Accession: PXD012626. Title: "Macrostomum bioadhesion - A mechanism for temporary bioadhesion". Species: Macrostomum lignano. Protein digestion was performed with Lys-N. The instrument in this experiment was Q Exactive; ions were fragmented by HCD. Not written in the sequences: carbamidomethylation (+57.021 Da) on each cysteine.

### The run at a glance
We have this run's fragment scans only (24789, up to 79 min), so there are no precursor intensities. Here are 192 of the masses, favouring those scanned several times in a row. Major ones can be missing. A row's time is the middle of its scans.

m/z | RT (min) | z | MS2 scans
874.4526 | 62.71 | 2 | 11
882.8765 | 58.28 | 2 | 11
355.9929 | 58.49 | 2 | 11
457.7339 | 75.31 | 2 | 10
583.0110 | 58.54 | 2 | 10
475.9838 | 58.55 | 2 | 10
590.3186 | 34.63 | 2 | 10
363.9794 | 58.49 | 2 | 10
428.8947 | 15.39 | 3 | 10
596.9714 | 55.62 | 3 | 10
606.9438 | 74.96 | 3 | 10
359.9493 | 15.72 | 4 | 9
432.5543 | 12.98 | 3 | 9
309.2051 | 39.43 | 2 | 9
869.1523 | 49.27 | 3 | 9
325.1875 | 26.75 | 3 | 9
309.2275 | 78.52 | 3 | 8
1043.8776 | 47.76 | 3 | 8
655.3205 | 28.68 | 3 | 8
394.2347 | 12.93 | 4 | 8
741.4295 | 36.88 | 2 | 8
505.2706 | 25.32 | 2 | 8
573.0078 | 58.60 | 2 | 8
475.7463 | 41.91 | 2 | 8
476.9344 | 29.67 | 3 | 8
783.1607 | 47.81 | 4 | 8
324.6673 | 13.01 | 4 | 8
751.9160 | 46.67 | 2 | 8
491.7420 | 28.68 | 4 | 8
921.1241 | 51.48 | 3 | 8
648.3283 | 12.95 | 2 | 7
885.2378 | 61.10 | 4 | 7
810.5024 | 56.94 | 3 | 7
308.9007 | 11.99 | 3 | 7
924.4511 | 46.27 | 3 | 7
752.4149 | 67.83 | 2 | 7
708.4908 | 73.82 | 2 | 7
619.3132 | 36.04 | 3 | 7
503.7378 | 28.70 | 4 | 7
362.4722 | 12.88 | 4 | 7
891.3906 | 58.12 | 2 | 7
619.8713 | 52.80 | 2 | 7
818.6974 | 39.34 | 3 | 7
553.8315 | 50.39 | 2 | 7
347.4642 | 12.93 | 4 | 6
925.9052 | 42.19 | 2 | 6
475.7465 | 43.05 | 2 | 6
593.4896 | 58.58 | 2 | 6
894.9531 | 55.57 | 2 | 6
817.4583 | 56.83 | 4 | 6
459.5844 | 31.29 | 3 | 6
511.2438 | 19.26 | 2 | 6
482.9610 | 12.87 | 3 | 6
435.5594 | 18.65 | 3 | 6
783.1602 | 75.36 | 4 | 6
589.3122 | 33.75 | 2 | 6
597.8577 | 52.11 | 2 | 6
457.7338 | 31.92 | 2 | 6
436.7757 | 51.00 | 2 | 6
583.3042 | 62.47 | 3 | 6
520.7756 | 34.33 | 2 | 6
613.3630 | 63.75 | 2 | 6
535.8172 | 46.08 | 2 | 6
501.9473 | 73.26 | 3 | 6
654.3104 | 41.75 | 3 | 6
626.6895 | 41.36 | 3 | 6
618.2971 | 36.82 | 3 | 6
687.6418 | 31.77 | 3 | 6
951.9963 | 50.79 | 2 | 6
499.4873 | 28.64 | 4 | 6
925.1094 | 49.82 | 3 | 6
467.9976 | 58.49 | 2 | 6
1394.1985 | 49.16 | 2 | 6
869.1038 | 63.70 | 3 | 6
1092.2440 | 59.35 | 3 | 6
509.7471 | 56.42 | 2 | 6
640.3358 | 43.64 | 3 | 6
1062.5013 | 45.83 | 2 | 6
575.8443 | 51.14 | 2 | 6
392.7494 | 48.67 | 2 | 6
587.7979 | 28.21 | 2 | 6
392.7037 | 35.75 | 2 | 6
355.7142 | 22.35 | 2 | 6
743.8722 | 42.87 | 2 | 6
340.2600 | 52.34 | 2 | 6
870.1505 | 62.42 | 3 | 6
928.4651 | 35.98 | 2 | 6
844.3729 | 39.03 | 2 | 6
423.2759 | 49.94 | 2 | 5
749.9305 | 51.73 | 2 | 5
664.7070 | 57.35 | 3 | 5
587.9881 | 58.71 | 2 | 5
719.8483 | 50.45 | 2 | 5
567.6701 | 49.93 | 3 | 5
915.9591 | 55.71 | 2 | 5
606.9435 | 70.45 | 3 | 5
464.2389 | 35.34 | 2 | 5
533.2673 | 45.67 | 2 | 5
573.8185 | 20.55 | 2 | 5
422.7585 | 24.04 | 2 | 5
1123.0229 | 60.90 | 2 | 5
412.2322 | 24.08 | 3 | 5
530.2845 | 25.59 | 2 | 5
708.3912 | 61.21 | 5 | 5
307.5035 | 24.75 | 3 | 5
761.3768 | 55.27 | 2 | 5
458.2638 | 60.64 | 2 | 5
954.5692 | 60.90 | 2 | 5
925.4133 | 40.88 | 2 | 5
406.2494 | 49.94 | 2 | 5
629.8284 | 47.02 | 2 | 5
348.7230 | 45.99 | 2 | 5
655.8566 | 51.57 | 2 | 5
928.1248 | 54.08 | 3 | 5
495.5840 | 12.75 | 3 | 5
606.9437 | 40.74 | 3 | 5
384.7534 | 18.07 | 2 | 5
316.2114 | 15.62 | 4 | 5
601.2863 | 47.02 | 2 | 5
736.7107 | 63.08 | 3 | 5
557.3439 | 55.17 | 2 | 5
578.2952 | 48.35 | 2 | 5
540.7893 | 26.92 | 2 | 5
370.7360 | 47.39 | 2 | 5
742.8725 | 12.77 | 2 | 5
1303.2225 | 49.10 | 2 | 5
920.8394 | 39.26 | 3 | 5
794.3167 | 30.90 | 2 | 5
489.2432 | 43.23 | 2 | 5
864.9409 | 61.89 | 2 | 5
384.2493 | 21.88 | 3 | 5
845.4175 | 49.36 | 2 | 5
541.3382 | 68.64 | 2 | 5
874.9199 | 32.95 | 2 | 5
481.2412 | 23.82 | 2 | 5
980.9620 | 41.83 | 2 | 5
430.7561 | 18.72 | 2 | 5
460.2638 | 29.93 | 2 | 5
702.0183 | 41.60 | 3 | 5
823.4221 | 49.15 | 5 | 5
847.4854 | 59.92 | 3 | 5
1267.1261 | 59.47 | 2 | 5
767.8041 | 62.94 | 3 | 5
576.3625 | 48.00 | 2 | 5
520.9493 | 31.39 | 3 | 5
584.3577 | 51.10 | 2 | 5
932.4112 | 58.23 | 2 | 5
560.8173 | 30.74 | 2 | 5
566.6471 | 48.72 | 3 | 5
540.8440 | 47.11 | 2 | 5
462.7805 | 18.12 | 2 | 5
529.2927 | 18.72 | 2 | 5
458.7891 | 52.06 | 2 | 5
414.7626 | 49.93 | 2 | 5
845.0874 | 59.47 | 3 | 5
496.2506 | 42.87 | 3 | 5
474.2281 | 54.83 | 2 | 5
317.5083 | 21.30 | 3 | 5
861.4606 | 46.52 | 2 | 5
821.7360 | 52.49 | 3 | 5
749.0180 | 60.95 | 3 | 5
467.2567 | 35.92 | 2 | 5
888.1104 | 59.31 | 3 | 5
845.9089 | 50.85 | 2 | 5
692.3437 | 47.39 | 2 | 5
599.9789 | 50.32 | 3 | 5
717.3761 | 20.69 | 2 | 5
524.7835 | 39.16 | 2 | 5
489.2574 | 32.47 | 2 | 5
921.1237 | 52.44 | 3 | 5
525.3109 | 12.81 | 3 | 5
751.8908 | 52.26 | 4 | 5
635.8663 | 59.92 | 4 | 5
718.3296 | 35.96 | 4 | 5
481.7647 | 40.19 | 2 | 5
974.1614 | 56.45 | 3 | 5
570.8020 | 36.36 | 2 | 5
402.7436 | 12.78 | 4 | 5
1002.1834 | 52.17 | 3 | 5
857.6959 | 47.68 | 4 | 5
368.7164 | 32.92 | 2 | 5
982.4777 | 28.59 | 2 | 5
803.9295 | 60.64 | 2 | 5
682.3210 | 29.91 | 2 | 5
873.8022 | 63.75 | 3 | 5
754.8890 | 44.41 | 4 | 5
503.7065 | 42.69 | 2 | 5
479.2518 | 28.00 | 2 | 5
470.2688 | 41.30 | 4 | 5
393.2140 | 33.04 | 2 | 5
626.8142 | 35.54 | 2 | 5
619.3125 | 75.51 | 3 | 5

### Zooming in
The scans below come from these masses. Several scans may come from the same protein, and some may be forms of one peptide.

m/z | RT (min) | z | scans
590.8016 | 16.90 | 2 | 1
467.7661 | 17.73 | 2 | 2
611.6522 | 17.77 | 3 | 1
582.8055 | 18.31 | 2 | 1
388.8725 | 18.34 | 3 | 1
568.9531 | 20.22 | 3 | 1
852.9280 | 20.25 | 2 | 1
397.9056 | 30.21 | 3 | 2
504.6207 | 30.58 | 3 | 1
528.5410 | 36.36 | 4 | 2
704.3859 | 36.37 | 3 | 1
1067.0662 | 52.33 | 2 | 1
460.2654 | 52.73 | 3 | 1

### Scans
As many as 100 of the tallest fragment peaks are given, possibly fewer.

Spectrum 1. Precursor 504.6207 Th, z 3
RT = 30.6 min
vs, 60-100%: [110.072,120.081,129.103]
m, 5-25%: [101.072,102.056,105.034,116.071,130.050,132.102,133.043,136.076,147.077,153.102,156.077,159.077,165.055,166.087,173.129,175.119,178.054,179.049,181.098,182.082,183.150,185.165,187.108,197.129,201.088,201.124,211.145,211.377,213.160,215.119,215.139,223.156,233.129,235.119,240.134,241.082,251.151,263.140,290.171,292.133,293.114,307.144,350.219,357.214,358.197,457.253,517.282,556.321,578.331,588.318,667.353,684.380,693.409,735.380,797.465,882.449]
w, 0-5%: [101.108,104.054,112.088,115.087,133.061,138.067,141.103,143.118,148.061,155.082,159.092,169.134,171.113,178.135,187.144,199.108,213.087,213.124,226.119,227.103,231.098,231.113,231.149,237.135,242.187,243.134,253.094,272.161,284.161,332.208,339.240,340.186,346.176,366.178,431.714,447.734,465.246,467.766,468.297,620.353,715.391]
Fragment matches: 116.071 y1 +P, 187.108 y2 +A, 457.253 y4 +NR, 556.321 y5 +V, 684.380 y6 +Q, 797.465 y7 +I, 467.766 y8(2+) +H, 251.151 b2 +HL, 350.219 b3 +V, 578.331 b5 +ID, 715.391 b6 +H, 358.197 b6(2+), 667.353 y6-17, 332.208 b3-18, 223.156 a2, 366.178 int. IDH, 465.246 int. VIDH, 101.072 imm(Q), 110.072 imm(H), 112.088 imm(R-17)
Assignment: HLVIDHIQVNRAP
ID confidence: almost certain
Protein: Large ribosomal subunit protein uL22 (BOX15_Mlig017908g1, A0A267DDW6)

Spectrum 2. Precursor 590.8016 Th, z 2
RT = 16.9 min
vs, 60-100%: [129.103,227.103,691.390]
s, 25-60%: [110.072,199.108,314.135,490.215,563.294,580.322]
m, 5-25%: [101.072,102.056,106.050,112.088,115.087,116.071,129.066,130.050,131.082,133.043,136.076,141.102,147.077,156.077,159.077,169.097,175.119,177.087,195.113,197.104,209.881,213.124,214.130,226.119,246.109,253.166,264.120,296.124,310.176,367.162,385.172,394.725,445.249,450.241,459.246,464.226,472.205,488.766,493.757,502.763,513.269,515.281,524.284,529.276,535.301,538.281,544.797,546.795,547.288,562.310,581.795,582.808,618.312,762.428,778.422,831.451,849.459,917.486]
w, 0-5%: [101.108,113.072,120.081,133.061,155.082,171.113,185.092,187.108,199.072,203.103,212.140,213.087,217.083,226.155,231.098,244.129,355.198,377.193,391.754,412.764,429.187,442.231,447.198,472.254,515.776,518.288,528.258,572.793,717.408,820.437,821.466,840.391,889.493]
Fragment matches: 106.050 y1 +S, 177.087 y2 +A, 264.120 y3 +S, 490.215 y5 +PE, 618.312 y6 +K, 214.130 b2 +GR, 377.193 b3 +Y, 464.226 b4 +S, 563.294 b5 +V, 691.390 b6 +K, 394.725 b7(2+) +P, 917.486 b8 +E, 459.246 b8(2+), 502.763 b9(2+) +S, 538.281 b10(2+) +A, 159.077 y2-18, 246.109 y3-18, 472.205 y5-18, 197.104 b2-17, 447.198 b4-17, 450.241 b8-18(2+), 493.757 b9-18(2+), 529.276 b10-18(2+), 535.301 a5, 889.493 a8, 581.795 precursor-18(2+), 296.124 int. PES-18, 314.135 int. PES, 355.198 int. KPE, 385.172 int. PESA, 442.231 int. KPES, 101.108 imm(K), 102.056 imm(E), 112.088 imm(R-17), 136.076 imm(Y)
Assignment: GRYSVKPESAS
ID confidence: almost certain
Protein: a variant or close relative of Large ribosomal subunit protein uL22 (BOX15_Mlig017908g1, A0A267DDW6)

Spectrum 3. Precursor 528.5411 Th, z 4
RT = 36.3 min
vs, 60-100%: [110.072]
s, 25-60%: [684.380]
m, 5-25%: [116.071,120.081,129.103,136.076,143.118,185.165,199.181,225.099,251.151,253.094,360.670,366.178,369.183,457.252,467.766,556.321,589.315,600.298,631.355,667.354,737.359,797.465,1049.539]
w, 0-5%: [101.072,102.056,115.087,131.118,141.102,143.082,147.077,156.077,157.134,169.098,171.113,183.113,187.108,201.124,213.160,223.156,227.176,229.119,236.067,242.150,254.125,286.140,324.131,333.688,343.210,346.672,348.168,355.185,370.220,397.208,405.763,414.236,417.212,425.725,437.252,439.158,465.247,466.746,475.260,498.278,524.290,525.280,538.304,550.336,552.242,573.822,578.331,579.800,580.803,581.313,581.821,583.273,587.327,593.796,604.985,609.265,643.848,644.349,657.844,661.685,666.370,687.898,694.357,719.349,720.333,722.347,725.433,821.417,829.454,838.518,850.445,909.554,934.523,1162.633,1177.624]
Against scan 1, this peptide measures about 599.30 Da heavier. The peaks in common include that scan's y1, y2, y4, y5, y6, y7 and y8(2+). Shifted by that mass, divided by the ion's charge: that scan's b2 to 850.445 (b8 here), b5 to 1177.624 (b11 here), b6(2+) to 657.844 (b12(2+) here).
Fragment matches: 116.071 y1 +P, 187.108 y2 +A, 343.210 y3 +R, 457.252 y4 +N, 556.321 y5 +V, 684.380 y6 +Q, 797.465 y7 +I, 934.523 y8 +H, 467.766 y8(2+), 525.280 y9(2+) +D, 1162.633 y10 +I, 581.821 y10(2+), 631.355 y11(2+) +V, 687.898 y12(2+) +L, 604.985 y16(3+), 661.685 y18(3+) +GL, 414.236 b4, 600.298 b6 +AD, 737.359 b7 +H, 369.183 b7(2+), 850.445 b8 +L, 425.725 b8(2+), 475.260 b9(2+) +V, 1177.624 b11 +ID, 589.315 b11(2+), 657.844 b12(2+) +H, 667.354 y6-17, 169.098 b2-17, 141.102 b3-18(2+), 397.208 b4-17, 583.273 b6-17, 719.349 b7-18, 720.333 b7-17, 360.670 b7-17(2+), 417.212 b8-17(2+), 466.746 b9-17(2+), 580.803 b11-17(2+), 143.118 int. GL-28, 171.113 int. GL, 185.165 int. LV-28, 201.124 int. LD-28, 213.160 int. LV, 223.156 int. HL-28, 225.099 int. DH-28, 229.119 int. LD, 242.150 int. IQ, 251.151 int. HL, 253.094 int. DH, 286.140 int. GLD, 324.131 int. ADH, 366.178 int. DHL, 370.220 int. VNR, 439.158 int. DADH, 465.247 int. DHLV, 498.278 int. QVNR, 101.072 imm(Q), 110.072 imm(H)
Assignment: KGLDADHLVIDHIQVNRAP
ID confidence: almost certain
Protein: Large ribosomal subunit protein uL22 (BOX15_Mlig017908g1, A0A267DDW6)

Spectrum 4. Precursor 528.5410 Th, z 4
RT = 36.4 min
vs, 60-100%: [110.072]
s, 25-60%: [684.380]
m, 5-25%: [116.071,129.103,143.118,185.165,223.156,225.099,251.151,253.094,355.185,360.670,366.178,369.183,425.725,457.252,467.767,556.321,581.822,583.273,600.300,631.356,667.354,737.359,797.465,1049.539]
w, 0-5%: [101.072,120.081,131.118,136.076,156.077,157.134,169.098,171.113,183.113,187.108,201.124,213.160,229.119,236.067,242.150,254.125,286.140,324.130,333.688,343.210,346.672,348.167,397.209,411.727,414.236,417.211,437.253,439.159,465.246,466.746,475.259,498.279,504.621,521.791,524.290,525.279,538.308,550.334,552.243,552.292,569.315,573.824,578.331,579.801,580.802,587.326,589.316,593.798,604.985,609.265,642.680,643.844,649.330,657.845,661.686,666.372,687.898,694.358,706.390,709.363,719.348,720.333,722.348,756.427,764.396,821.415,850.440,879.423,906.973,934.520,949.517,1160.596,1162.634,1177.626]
Same precursor as scan 3 and at about the same time. The peaks in common include scan 3's y8(2+), y9(2+), y10, y10(2+), y11(2+), y12(2+), y16(3+) and y18(3+).
Fragment matches: 116.071 y1 +P, 187.108 y2 +A, 343.210 y3 +R, 457.252 y4 +N, 556.321 y5 +V, 684.380 y6 +Q, 797.465 y7 +I, 934.520 y8 +H, 467.767 y8(2+), 525.279 y9(2+) +D, 1162.634 y10 +I, 581.822 y10(2+), 631.356 y11(2+) +V, 687.898 y12(2+) +L, 756.427 y13(2+) +H, 504.621 y13(3+), 906.973 y16(2+) +DAD, 604.985 y16(3+), 642.680 y17(3+) +L, 661.686 y18(3+) +G, 414.236 b4, 600.300 b6 +AD, 737.359 b7 +H, 369.183 b7(2+), 850.440 b8 +L, 425.725 b8(2+), 949.517 b9 +V, 475.259 b9(2+), 1177.626 b11 +ID, 589.316 b11(2+), 657.845 b12(2+) +H, 667.354 y6-17, 169.098 b2-17, 397.209 b4-17, 583.273 b6-17, 719.348 b7-18, 720.333 b7-17, 360.670 b7-17(2+), 417.211 b8-17(2+), 466.746 b9-17(2+), 1160.596 b11-17, 580.802 b11-17(2+), 649.330 b12-17(2+), 709.363 a7, 143.118 int. GL-28, 171.113 int. GL, 185.165 int. LV-28, 201.124 int. LD-28, 213.160 int. LV, 223.156 int. HL-28, 225.099 int. DH-28, 229.119 int. LD, 242.150 int. IQ, 251.151 int. HL, 253.094 int. DH, 286.140 int. GLD, 324.130 int. ADH, 366.178 int. DHL, 439.159 int. DADH, 465.246 int. DHLV, 498.279 int. QVNR, 101.072 imm(Q), 110.072 imm(H)
Assignment: KGLDADHLVIDHIQVNRAP
ID confidence: almost certain
Protein: Large ribosomal subunit protein uL22 (BOX15_Mlig017908g1, A0A267DDW6)

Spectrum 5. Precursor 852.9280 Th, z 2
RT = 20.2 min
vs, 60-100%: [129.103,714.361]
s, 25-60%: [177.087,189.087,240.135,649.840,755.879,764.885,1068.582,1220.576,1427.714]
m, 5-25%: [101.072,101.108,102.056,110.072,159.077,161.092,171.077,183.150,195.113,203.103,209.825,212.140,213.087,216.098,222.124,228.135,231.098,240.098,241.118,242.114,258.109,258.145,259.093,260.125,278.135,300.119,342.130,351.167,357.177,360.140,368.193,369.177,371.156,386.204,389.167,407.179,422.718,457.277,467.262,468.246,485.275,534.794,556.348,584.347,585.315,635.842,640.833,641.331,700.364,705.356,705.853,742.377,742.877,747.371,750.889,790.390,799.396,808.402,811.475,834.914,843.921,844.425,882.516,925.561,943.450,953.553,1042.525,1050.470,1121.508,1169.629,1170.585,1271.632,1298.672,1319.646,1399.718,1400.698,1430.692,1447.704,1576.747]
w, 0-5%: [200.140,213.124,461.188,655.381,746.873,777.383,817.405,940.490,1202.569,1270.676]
Fragment matches: 177.087 y2 +SA, 278.135 y3 +T, 407.179 y4 +E, 1050.470 y10, 1121.508 y11 +A, 1220.576 y12 +V, 1319.646 y13 +V, 1447.704 y14 +Q, 1576.747 y15 +E, 258.145 b2 +KE, 386.204 b3 +Q, 485.275 b4 +V, 584.347 b5 +V, 655.381 b6 +A, 811.475 b7 +R, 882.516 b8 +A, 953.553 b9 +A, 1068.582 b10 +D, 534.794 b10(2+), 1169.629 b11 +T, 585.315 b11(2+), 1298.672 b12 +E, 649.840 b12(2+), 1427.714 b13 +E, 714.361 b13(2+), 764.885 b14(2+) +T, 808.402 b15(2+) +S, 159.077 y2-18, 260.125 y3-18, 389.167 y4-18, 1202.569 y12-18, 240.135 b2-18, 241.118 b2-17, 368.193 b3-18, 369.177 b3-17, 467.262 b4-18, 468.246 b4-17, 640.833 b12-18(2+), 641.331 b12-17(2+), 705.356 b13-18(2+), 705.853 b13-17(2+), 755.879 b14-18(2+), 799.396 b15-18(2+), 101.108 a1, 457.277 a4, 556.348 a5, 925.561 a9, 1270.676 a12, 1399.718 a13, 843.921 precursor-18(2+), 161.092 int. TS-28, 171.077 int. TS-18, 189.087 int. TS, 200.140 int. QV-28, 203.103 int. TE-28, 213.087 int. TE-18, 228.135 int. QV, 231.098 int. TE, 240.098 int. EQ-18, 258.109 int. EQ, 259.093 int. EE, 342.130 int. TEE-18, 357.177 int. EQV, 360.140 int. TEE, 461.188 int. TEET, 101.072 imm(Q), 102.056 imm(E), 844.425 precursor-18(2+)+i
Assignment: KEQVVARAADTEETSA
ID confidence: almost certain
Protein: Large ribosomal subunit protein uL22 (BOX15_Mlig017908g1, A0A267DDW6)

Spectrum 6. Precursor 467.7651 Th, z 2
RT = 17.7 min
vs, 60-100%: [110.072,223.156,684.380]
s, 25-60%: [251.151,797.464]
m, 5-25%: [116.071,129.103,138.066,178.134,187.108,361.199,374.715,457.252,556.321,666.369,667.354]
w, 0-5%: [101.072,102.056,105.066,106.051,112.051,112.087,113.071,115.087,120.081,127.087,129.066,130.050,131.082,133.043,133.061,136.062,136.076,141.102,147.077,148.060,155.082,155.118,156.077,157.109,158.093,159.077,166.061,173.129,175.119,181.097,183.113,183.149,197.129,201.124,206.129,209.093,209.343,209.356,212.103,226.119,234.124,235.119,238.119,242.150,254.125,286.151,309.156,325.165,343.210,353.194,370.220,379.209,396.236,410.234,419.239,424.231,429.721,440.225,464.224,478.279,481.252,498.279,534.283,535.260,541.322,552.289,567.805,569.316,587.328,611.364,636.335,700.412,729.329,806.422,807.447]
Against scan 1, the neutral mass is about 577.32 Da lighter. Recurring here: that scan's b2, y1, y2, y4, y5, y6 and y7.
Fragment matches: 116.071 y1 +P, 187.108 y2 +A, 343.210 y3 +R, 457.252 y4 +N, 556.321 y5 +V, 684.380 y6 +Q, 797.464 y7 +I, 251.151 b2 +HI, 379.209 b3 +Q, 478.279 b4 +V, 374.715 b6(2+) +NR, 410.234 b7(2+) +A, 440.225 y4-17, 667.354 y6-17, 361.199 b3-18, 223.156 a2, 242.150 int. IQ, 370.220 int. VNR, 498.279 int. QVNR, 101.072 imm(Q), 110.072 imm(H), 112.087 imm(R-17)
Assignment: HIQVNRAP
ID confidence: almost certain
Protein: Large ribosomal subunit protein uL22 (BOX15_Mlig017908g1, A0A267DDW6)

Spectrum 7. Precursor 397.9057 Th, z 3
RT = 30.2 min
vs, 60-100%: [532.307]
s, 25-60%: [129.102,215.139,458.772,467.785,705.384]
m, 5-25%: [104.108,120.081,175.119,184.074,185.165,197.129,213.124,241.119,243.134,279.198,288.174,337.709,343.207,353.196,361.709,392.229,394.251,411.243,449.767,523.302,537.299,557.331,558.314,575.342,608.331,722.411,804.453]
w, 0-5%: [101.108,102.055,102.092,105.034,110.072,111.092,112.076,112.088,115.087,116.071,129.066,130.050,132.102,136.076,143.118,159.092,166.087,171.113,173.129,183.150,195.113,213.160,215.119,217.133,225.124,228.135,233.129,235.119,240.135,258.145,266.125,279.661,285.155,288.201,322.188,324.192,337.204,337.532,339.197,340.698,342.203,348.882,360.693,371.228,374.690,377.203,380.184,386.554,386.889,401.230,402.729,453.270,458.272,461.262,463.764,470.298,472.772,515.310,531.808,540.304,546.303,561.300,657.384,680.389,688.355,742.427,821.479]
Fragment matches: 166.087 y1 +F, 322.188 y2 +R, 722.411 y5 +PFR, 361.709 y5(2+), 821.479 y6 +V, 411.243 y6(2+), 467.785 y7(2+) +I, 532.307 y8(2+) +E, 258.145 b2 +KE, 371.228 b3 +I, 470.298 b4 +V, 461.262 y3-17, 608.331 y4-17, 705.384 y5-17, 353.196 y5-17(2+), 804.453 y6-17, 402.729 y6-17(2+), 523.302 y8-18(2+), 240.135 b2-18, 241.119 b2-17, 453.270 b4-17, 101.108 a1, 392.229 precursor-17(3+), 185.165 int. IV-28, 197.129 int. VP, 213.160 int. IV, 215.139 int. EI-28, 225.124 int. EI-18, 243.134 int. EI, 324.192 int. EIV-18, 342.203 int. EIV, 401.230 int. PFR, 557.331 int. PFRR, 102.055 imm(E), 112.088 imm(R-17), 120.081 imm(F)
Assignment: KEIVPFRRF
ID confidence: highly likely
Close rivals: KEIVFPRRF, less likely
Two adjacent residues could be the other way round.
Protein: Large ribosomal subunit protein uL22 (BOX15_Mlig017908g1, A0A267DDW6)

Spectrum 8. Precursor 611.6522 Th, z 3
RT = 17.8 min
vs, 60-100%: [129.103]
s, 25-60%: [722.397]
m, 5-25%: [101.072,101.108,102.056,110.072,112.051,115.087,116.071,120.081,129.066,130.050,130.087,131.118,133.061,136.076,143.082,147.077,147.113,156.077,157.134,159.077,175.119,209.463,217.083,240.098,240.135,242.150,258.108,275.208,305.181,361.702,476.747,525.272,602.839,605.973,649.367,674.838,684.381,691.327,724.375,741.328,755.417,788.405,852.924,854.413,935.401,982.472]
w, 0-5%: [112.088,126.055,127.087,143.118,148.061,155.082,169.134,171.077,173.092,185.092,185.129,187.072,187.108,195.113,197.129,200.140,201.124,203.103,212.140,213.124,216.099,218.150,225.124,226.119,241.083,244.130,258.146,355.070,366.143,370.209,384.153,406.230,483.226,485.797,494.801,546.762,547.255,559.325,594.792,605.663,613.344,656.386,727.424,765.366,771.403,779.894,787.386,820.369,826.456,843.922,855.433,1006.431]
Compared with scan 5, this peptide measures about 128.09 Da heavier. Shared peaks include that scan's b2. Shifted by that mass: scan 5's y2 to 305.181 (y3 here), y3 to 406.230 (y4 here).
Fragment matches: 147.113 y1 +K, 218.150 y2 +A, 305.181 y3 +S, 406.230 y4 +T, 765.366 y7 +TEE, 674.838 y13(2+), 724.375 y14(2+) +V, 788.405 y15(2+) +Q, 852.924 y16(2+) +E, 258.146 b2 +KE, 843.922 b16(2+), 129.103 y1-18, 130.087 y1-17, 200.140 y2-18, 201.124 y2-17, 779.894 y15-17(2+), 240.135 b2-18, 185.092 b3-17(2+), 101.108 a1, 605.973 precursor-17(3+), 101.072 imm(Q), 102.056 imm(E), 112.088 imm(R-17)
Assignment: KEQVVARAADTEETSAK
ID confidence: almost certain
Protein: Large ribosomal subunit protein uL22 (BOX15_Mlig017908g1, A0A267DDW6)

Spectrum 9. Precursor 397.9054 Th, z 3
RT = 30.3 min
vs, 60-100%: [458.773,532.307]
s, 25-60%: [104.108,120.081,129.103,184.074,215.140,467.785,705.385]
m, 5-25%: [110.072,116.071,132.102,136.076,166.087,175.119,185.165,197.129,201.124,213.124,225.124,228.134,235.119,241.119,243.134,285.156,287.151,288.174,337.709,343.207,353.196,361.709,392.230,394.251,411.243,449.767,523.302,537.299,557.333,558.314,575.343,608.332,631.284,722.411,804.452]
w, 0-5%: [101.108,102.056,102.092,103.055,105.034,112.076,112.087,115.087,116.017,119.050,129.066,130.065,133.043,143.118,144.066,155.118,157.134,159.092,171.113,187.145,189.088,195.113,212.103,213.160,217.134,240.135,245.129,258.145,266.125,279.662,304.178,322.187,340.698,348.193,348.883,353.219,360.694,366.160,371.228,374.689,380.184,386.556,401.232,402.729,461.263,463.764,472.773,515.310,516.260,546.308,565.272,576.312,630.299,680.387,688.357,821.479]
The same precursor as scan 7 and at about the same time. The peaks in common include scan 7's y1, y2, y5, y5(2+), y6, y6(2+), y7(2+) and y8(2+).
Fragment matches: 166.087 y1 +F, 322.187 y2 +R, 722.411 y5 +PFR, 361.709 y5(2+), 821.479 y6 +V, 411.243 y6(2+), 467.785 y7(2+) +I, 532.307 y8(2+) +E, 258.145 b2 +KE, 371.228 b3 +I, 304.178 y2-18, 461.263 y3-17, 608.332 y4-17, 705.385 y5-17, 353.196 y5-17(2+), 804.452 y6-17, 402.729 y6-17(2+), 523.302 y8-18(2+), 240.135 b2-18, 241.119 b2-17, 353.219 b3-18, 101.108 a1, 392.230 precursor-17(3+), 401.232 int. PFR, 557.333 int. PFRR, 102.056 imm(E), 112.087 imm(R-17), 120.081 imm(F)
Assignment: KEIVPFRRF
ID confidence: highly likely
Close rivals: KEIVFPRRF, less likely
Two adjacent residues could be the other way round.
Protein: Large ribosomal subunit protein uL22 (BOX15_Mlig017908g1, A0A267DDW6)

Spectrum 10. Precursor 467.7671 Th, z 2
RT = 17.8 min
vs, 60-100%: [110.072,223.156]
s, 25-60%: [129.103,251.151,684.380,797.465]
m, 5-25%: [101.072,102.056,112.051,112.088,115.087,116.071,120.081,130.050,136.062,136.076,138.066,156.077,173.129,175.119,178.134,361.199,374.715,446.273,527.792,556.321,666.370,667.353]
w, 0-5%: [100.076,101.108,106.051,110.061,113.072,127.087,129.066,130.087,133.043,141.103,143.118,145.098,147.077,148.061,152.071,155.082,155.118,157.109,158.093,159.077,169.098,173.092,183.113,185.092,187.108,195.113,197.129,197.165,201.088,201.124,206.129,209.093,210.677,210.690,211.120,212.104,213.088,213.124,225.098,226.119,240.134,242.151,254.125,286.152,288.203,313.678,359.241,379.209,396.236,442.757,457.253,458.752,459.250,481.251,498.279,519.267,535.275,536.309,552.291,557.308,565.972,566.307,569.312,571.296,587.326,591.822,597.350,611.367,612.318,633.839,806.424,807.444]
Same precursor as scan 6 and at about the same time. The peaks in common include that scan's b3, b6(2+), y1, y2, y4, y5, y6 and y7.
Fragment matches: 116.071 y1 +P, 187.108 y2 +A, 457.253 y4 +NR, 556.321 y5 +V, 684.380 y6 +Q, 797.465 y7 +I, 251.151 b2 +HI, 379.209 b3 +Q, 374.715 b6(2+) +VNR, 169.098 y2-18, 667.353 y6-17, 361.199 b3-18, 223.156 a2, 459.250 precursor-17(2+), 242.151 int. IQ, 498.279 int. QVNR, 101.072 imm(Q), 110.072 imm(H), 112.088 imm(R-17)
Assignment: HIQVNRAP
ID confidence: almost certain
Protein: Large ribosomal subunit protein uL22 (BOX15_Mlig017908g1, A0A267DDW6)

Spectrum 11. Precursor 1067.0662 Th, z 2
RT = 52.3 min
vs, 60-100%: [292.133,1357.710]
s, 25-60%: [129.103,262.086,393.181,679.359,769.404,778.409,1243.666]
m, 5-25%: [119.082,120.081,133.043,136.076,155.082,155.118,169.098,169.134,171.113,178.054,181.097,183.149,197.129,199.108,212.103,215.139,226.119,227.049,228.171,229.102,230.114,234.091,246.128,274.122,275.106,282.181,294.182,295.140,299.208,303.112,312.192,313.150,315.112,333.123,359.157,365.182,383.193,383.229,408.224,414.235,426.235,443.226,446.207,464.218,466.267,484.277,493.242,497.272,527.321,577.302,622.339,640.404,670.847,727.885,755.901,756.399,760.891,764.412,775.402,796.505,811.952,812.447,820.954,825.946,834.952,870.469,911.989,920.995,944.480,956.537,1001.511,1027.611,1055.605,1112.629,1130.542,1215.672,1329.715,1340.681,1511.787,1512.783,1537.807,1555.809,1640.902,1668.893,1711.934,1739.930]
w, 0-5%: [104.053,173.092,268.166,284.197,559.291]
Fragment matches: none made
Assignment: no confident match

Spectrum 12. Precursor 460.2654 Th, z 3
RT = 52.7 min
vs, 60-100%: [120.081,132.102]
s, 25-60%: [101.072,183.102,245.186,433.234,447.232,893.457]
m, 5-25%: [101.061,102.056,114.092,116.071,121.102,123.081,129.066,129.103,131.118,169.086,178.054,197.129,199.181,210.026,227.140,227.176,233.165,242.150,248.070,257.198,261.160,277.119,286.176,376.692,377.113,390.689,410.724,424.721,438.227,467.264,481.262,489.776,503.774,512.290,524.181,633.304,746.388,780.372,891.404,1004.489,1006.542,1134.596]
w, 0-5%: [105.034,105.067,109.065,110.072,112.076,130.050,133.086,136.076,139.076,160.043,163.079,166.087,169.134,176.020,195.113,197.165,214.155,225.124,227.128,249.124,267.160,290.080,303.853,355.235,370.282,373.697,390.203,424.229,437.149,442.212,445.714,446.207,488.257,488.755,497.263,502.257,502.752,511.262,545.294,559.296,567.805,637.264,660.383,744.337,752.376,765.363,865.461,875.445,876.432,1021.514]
Fragment matches: 132.102 y1 +L, 245.186 y2 +L, 257.198 b2 +KK, 129.103 b2(2+), 633.304 b5 +SCE, 780.372 b6 +F, 390.689 b6(2+), 893.457 b7 +L, 447.232 b7(2+), 1006.542 b8 +L, 503.774 b8(2+), 1134.596 b9 +Q, 567.805 b9(2+), 114.092 y1-18, 227.176 y2-18, 355.235 y3-18, 875.445 b7-18, 876.432 b7-17, 438.227 b7-18(2+), 559.296 b9-17(2+), 752.376 a6, 865.461 a7, 377.113 int. SCE, 390.203 int. EFL, 437.149 int. CEF, 524.181 int. SCEF, 101.072 imm(Q), 102.056 imm(E), 120.081 imm(F)
Assignment: KKSCEFLLQLL
ID confidence: almost certain
Protein: Large ribosomal subunit protein uL22 (BOX15_Mlig017908g1, A0A267DDW6)

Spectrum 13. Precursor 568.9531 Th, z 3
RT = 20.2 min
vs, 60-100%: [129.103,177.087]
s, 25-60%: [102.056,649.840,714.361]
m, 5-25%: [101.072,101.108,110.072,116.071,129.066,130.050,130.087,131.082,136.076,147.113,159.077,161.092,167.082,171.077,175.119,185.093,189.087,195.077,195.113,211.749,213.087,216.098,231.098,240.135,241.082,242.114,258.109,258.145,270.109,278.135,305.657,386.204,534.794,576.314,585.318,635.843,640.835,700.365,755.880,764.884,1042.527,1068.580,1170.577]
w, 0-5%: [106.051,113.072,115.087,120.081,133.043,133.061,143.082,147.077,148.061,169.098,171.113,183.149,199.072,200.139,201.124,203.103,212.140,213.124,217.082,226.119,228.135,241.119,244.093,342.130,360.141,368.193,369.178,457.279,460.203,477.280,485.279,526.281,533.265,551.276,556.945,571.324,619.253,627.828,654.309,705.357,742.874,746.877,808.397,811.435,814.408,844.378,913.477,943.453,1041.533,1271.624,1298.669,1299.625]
Same neutral mass as scan 5, in a different charge state and at about the same time. Recurring here: scan 5's b11(2+), b12, b12(2+), b13(2+), b14(2+), b15(2+), y2 and y3.
Fragment matches: 177.087 y2 +SA, 278.135 y3 +T, 258.145 b2 +KE, 386.204 b3 +Q, 477.280 b9(2+), 1068.580 b10 +D, 534.794 b10(2+), 585.318 b11(2+) +T, 1298.669 b12 +E, 649.840 b12(2+), 714.361 b13(2+) +E, 764.884 b14(2+) +T, 808.397 b15(2+) +S, 159.077 y2-18, 619.253 y6-18, 240.135 b2-18, 241.119 b2-17, 368.193 b3-18, 369.178 b3-17, 185.093 b3-17(2+), 526.281 b10-17(2+), 576.314 b11-18(2+), 640.835 b12-18(2+), 705.357 b13-18(2+), 755.880 b14-18(2+), 101.108 a1, 258.109 int. AAD, 342.130 int. TEE-18, 360.141 int. TEE, 101.072 imm(Q), 102.056 imm(E)
Assignment: KEQVVARAADTEETSA
ID confidence: almost certain
Protein: Large ribosomal subunit protein uL22 (BOX15_Mlig017908g1, A0A267DDW6)

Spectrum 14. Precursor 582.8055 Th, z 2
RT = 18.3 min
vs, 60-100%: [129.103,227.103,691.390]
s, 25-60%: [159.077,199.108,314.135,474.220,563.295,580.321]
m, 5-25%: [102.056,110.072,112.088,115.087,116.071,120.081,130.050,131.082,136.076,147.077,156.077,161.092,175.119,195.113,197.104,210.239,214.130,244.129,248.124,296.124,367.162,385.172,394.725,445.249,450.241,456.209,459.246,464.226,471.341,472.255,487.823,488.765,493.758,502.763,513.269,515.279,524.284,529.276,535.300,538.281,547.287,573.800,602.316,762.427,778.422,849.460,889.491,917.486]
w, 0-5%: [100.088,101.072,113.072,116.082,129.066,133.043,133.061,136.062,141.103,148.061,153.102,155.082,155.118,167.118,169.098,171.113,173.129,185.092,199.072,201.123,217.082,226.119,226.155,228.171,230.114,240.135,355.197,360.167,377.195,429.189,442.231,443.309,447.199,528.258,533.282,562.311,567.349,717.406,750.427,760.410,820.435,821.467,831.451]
Fragment matches: 161.092 y2 +AA, 248.124 y3 +S, 474.220 y5 +PE, 602.316 y6 +K, 214.130 b2 +GR, 377.195 b3 +Y, 464.226 b4 +S, 563.295 b5 +V, 691.390 b6 +K, 394.725 b7(2+) +P, 917.486 b8 +E, 459.246 b8(2+), 502.763 b9(2+) +S, 538.281 b10(2+) +A, 230.114 y3-18, 456.209 y5-18, 197.104 b2-17, 360.167 b3-17, 447.199 b4-17, 450.241 b8-18(2+), 493.758 b9-18(2+), 529.276 b10-18(2+), 535.300 a5, 889.491 a8, 573.800 precursor-18(2+), 296.124 int. PES-18, 314.135 int. PES, 355.197 int. KPE, 385.172 int. PESA, 442.231 int. KPES, 102.056 imm(E), 112.088 imm(R-17), 136.076 imm(Y)
Assignment: GRYSVKPESAA
ID confidence: almost certain
Protein: Large ribosomal subunit protein uL22 (BOX15_Mlig017908g1, A0A267DDW6)

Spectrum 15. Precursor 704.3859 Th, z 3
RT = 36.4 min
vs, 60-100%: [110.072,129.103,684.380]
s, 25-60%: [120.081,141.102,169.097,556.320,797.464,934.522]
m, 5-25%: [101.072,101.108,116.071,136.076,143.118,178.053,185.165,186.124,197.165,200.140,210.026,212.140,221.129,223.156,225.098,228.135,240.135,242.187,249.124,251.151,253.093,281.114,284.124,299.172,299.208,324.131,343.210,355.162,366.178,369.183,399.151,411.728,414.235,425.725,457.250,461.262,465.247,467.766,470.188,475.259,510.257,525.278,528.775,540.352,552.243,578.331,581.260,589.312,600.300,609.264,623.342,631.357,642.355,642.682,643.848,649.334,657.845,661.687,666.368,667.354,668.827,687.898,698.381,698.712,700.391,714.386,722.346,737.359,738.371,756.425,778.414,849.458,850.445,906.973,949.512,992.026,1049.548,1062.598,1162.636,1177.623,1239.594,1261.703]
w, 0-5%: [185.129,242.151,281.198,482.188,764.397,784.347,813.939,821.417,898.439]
Same neutral mass as scan 3, at another charge and at about the same time. Shared peaks include scan 3's y7, y8, y8(2+), y9(2+), y10, y11(2+), y12(2+) and y18(3+).
Fragment matches: 116.071 y1 +P, 343.210 y3 +RA, 457.250 y4 +N, 556.320 y5 +V, 684.380 y6 +Q, 797.464 y7 +I, 934.522 y8 +H, 467.766 y8(2+), 1049.548 y9 +D, 525.278 y9(2+), 1162.636 y10 +I, 1261.703 y11 +V, 631.357 y11(2+), 687.898 y12(2+) +L, 756.425 y13(2+) +H, 813.939 y14(2+) +D, 849.458 y15(2+) +A, 906.973 y16(2+) +D, 642.682 y17(3+) +L, 992.026 y18(2+) +G, 661.687 y18(3+), 186.124 b2 +KG, 299.208 b3 +L, 414.235 b4 +D, 600.300 b6 +AD, 737.359 b7 +H, 369.183 b7(2+), 850.445 b8 +L, 425.725 b8(2+), 949.512 b9 +V, 475.259 b9(2+), 1062.598 b10 +I, 1177.623 b11 +D, 589.312 b11(2+), 657.845 b12(2+) +H, 714.386 b13(2+) +I, 778.414 b14(2+) +Q, 667.354 y6-17, 169.097 b2-17, 281.198 b3-18, 141.102 b3-18(2+), 649.334 b12-17(2+), 101.108 a1, 698.381 precursor-18(3+), 698.712 precursor-17(3+), 200.140 int. QV-28, 223.156 int. HL-28, 225.098 int. DH-28, 228.135 int. QV, 242.151 int. IQ, 251.151 int. HL, 253.093 int. DH, 324.131 int. ADH, 366.178 int. DHL, 465.247 int. DHLV, 101.072 imm(Q), 110.072 imm(H)
Assignment: KGLDADHLVIDHIQVNRAP
ID confidence: almost certain
Protein: Large ribosomal subunit protein uL22 (BOX15_Mlig017908g1, A0A267DDW6)

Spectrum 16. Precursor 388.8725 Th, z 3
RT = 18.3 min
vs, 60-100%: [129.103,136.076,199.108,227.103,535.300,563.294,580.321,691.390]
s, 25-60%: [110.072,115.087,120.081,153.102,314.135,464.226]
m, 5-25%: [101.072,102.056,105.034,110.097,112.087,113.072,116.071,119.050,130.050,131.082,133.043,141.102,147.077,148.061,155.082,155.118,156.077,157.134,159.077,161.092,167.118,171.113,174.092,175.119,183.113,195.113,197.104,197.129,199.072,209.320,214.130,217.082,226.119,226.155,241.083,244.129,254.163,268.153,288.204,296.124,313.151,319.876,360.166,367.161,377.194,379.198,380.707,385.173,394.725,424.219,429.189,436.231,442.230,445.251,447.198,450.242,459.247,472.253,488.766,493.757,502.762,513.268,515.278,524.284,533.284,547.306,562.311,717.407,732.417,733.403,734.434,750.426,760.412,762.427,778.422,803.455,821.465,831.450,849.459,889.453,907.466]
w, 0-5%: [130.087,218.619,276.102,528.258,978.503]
The same neutral mass as scan 14, in a different charge state and at about the same time. Recurring here: scan 14's b3, b4, b5, b6, b7(2+), b8(2+), b9(2+) and y2.
Fragment matches: 161.092 y2 +AA, 214.130 b2 +GR, 377.194 b3 +Y, 464.226 b4 +S, 563.294 b5 +V, 691.390 b6 +K, 394.725 b7(2+) +P, 459.247 b8(2+) +E, 502.762 b9(2+) +S, 197.104 b2-17, 360.166 b3-17, 447.198 b4-17, 450.242 b8-18(2+), 493.757 b9-18(2+), 436.231 a4, 535.300 a5, 296.124 int. PES-18, 314.135 int. PES, 385.173 int. PESA, 442.230 int. KPES, 102.056 imm(E), 112.087 imm(R-17), 136.076 imm(Y)
Assignment: GRYSVKPESAA
ID confidence: almost certain
Protein: Large ribosomal subunit protein uL22 (BOX15_Mlig017908g1, A0A267DDW6)

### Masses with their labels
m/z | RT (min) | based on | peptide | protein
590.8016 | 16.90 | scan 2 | GRYSVKPESAS | a variant or close relative of Large ribosomal subunit protein uL22 (A0A267DDW6)
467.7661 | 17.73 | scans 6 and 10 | HIQVNRAP | Large ribosomal subunit protein uL22 (A0A267DDW6)
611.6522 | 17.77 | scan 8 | KEQVVARAADTEETSAK | Large ribosomal subunit protein uL22 (A0A267DDW6)
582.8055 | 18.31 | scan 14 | GRYSVKPESAA | Large ribosomal subunit protein uL22 (A0A267DDW6)
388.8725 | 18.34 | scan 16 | GRYSVKPESAA | Large ribosomal subunit protein uL22 (A0A267DDW6)
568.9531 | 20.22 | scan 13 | KEQVVARAADTEETSA | Large ribosomal subunit protein uL22 (A0A267DDW6)
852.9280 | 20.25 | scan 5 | KEQVVARAADTEETSA | Large ribosomal subunit protein uL22 (A0A267DDW6)
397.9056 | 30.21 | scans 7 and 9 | KEIVPFRRF | Large ribosomal subunit protein uL22 (A0A267DDW6)
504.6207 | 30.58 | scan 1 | HLVIDHIQVNRAP | Large ribosomal subunit protein uL22 (A0A267DDW6)
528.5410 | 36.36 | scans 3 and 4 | KGLDADHLVIDHIQVNRAP | Large ribosomal subunit protein uL22 (A0A267DDW6)
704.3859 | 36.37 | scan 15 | KGLDADHLVIDHIQVNRAP | Large ribosomal subunit protein uL22 (A0A267DDW6)
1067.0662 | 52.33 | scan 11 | unassigned | -
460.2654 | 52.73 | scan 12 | KKSCEFLLQLL | Large ribosomal subunit protein uL22 (A0A267DDW6)

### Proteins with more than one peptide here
- Scans 1, 2, 3, 4, 5, 6, 7, 8, 9, 10, 12, 13, 14, 15 and 16: 9 peptides of Large ribosomal subunit protein uL22 (BOX15_Mlig017908g1, A0A267DDW6) or of its close relatives.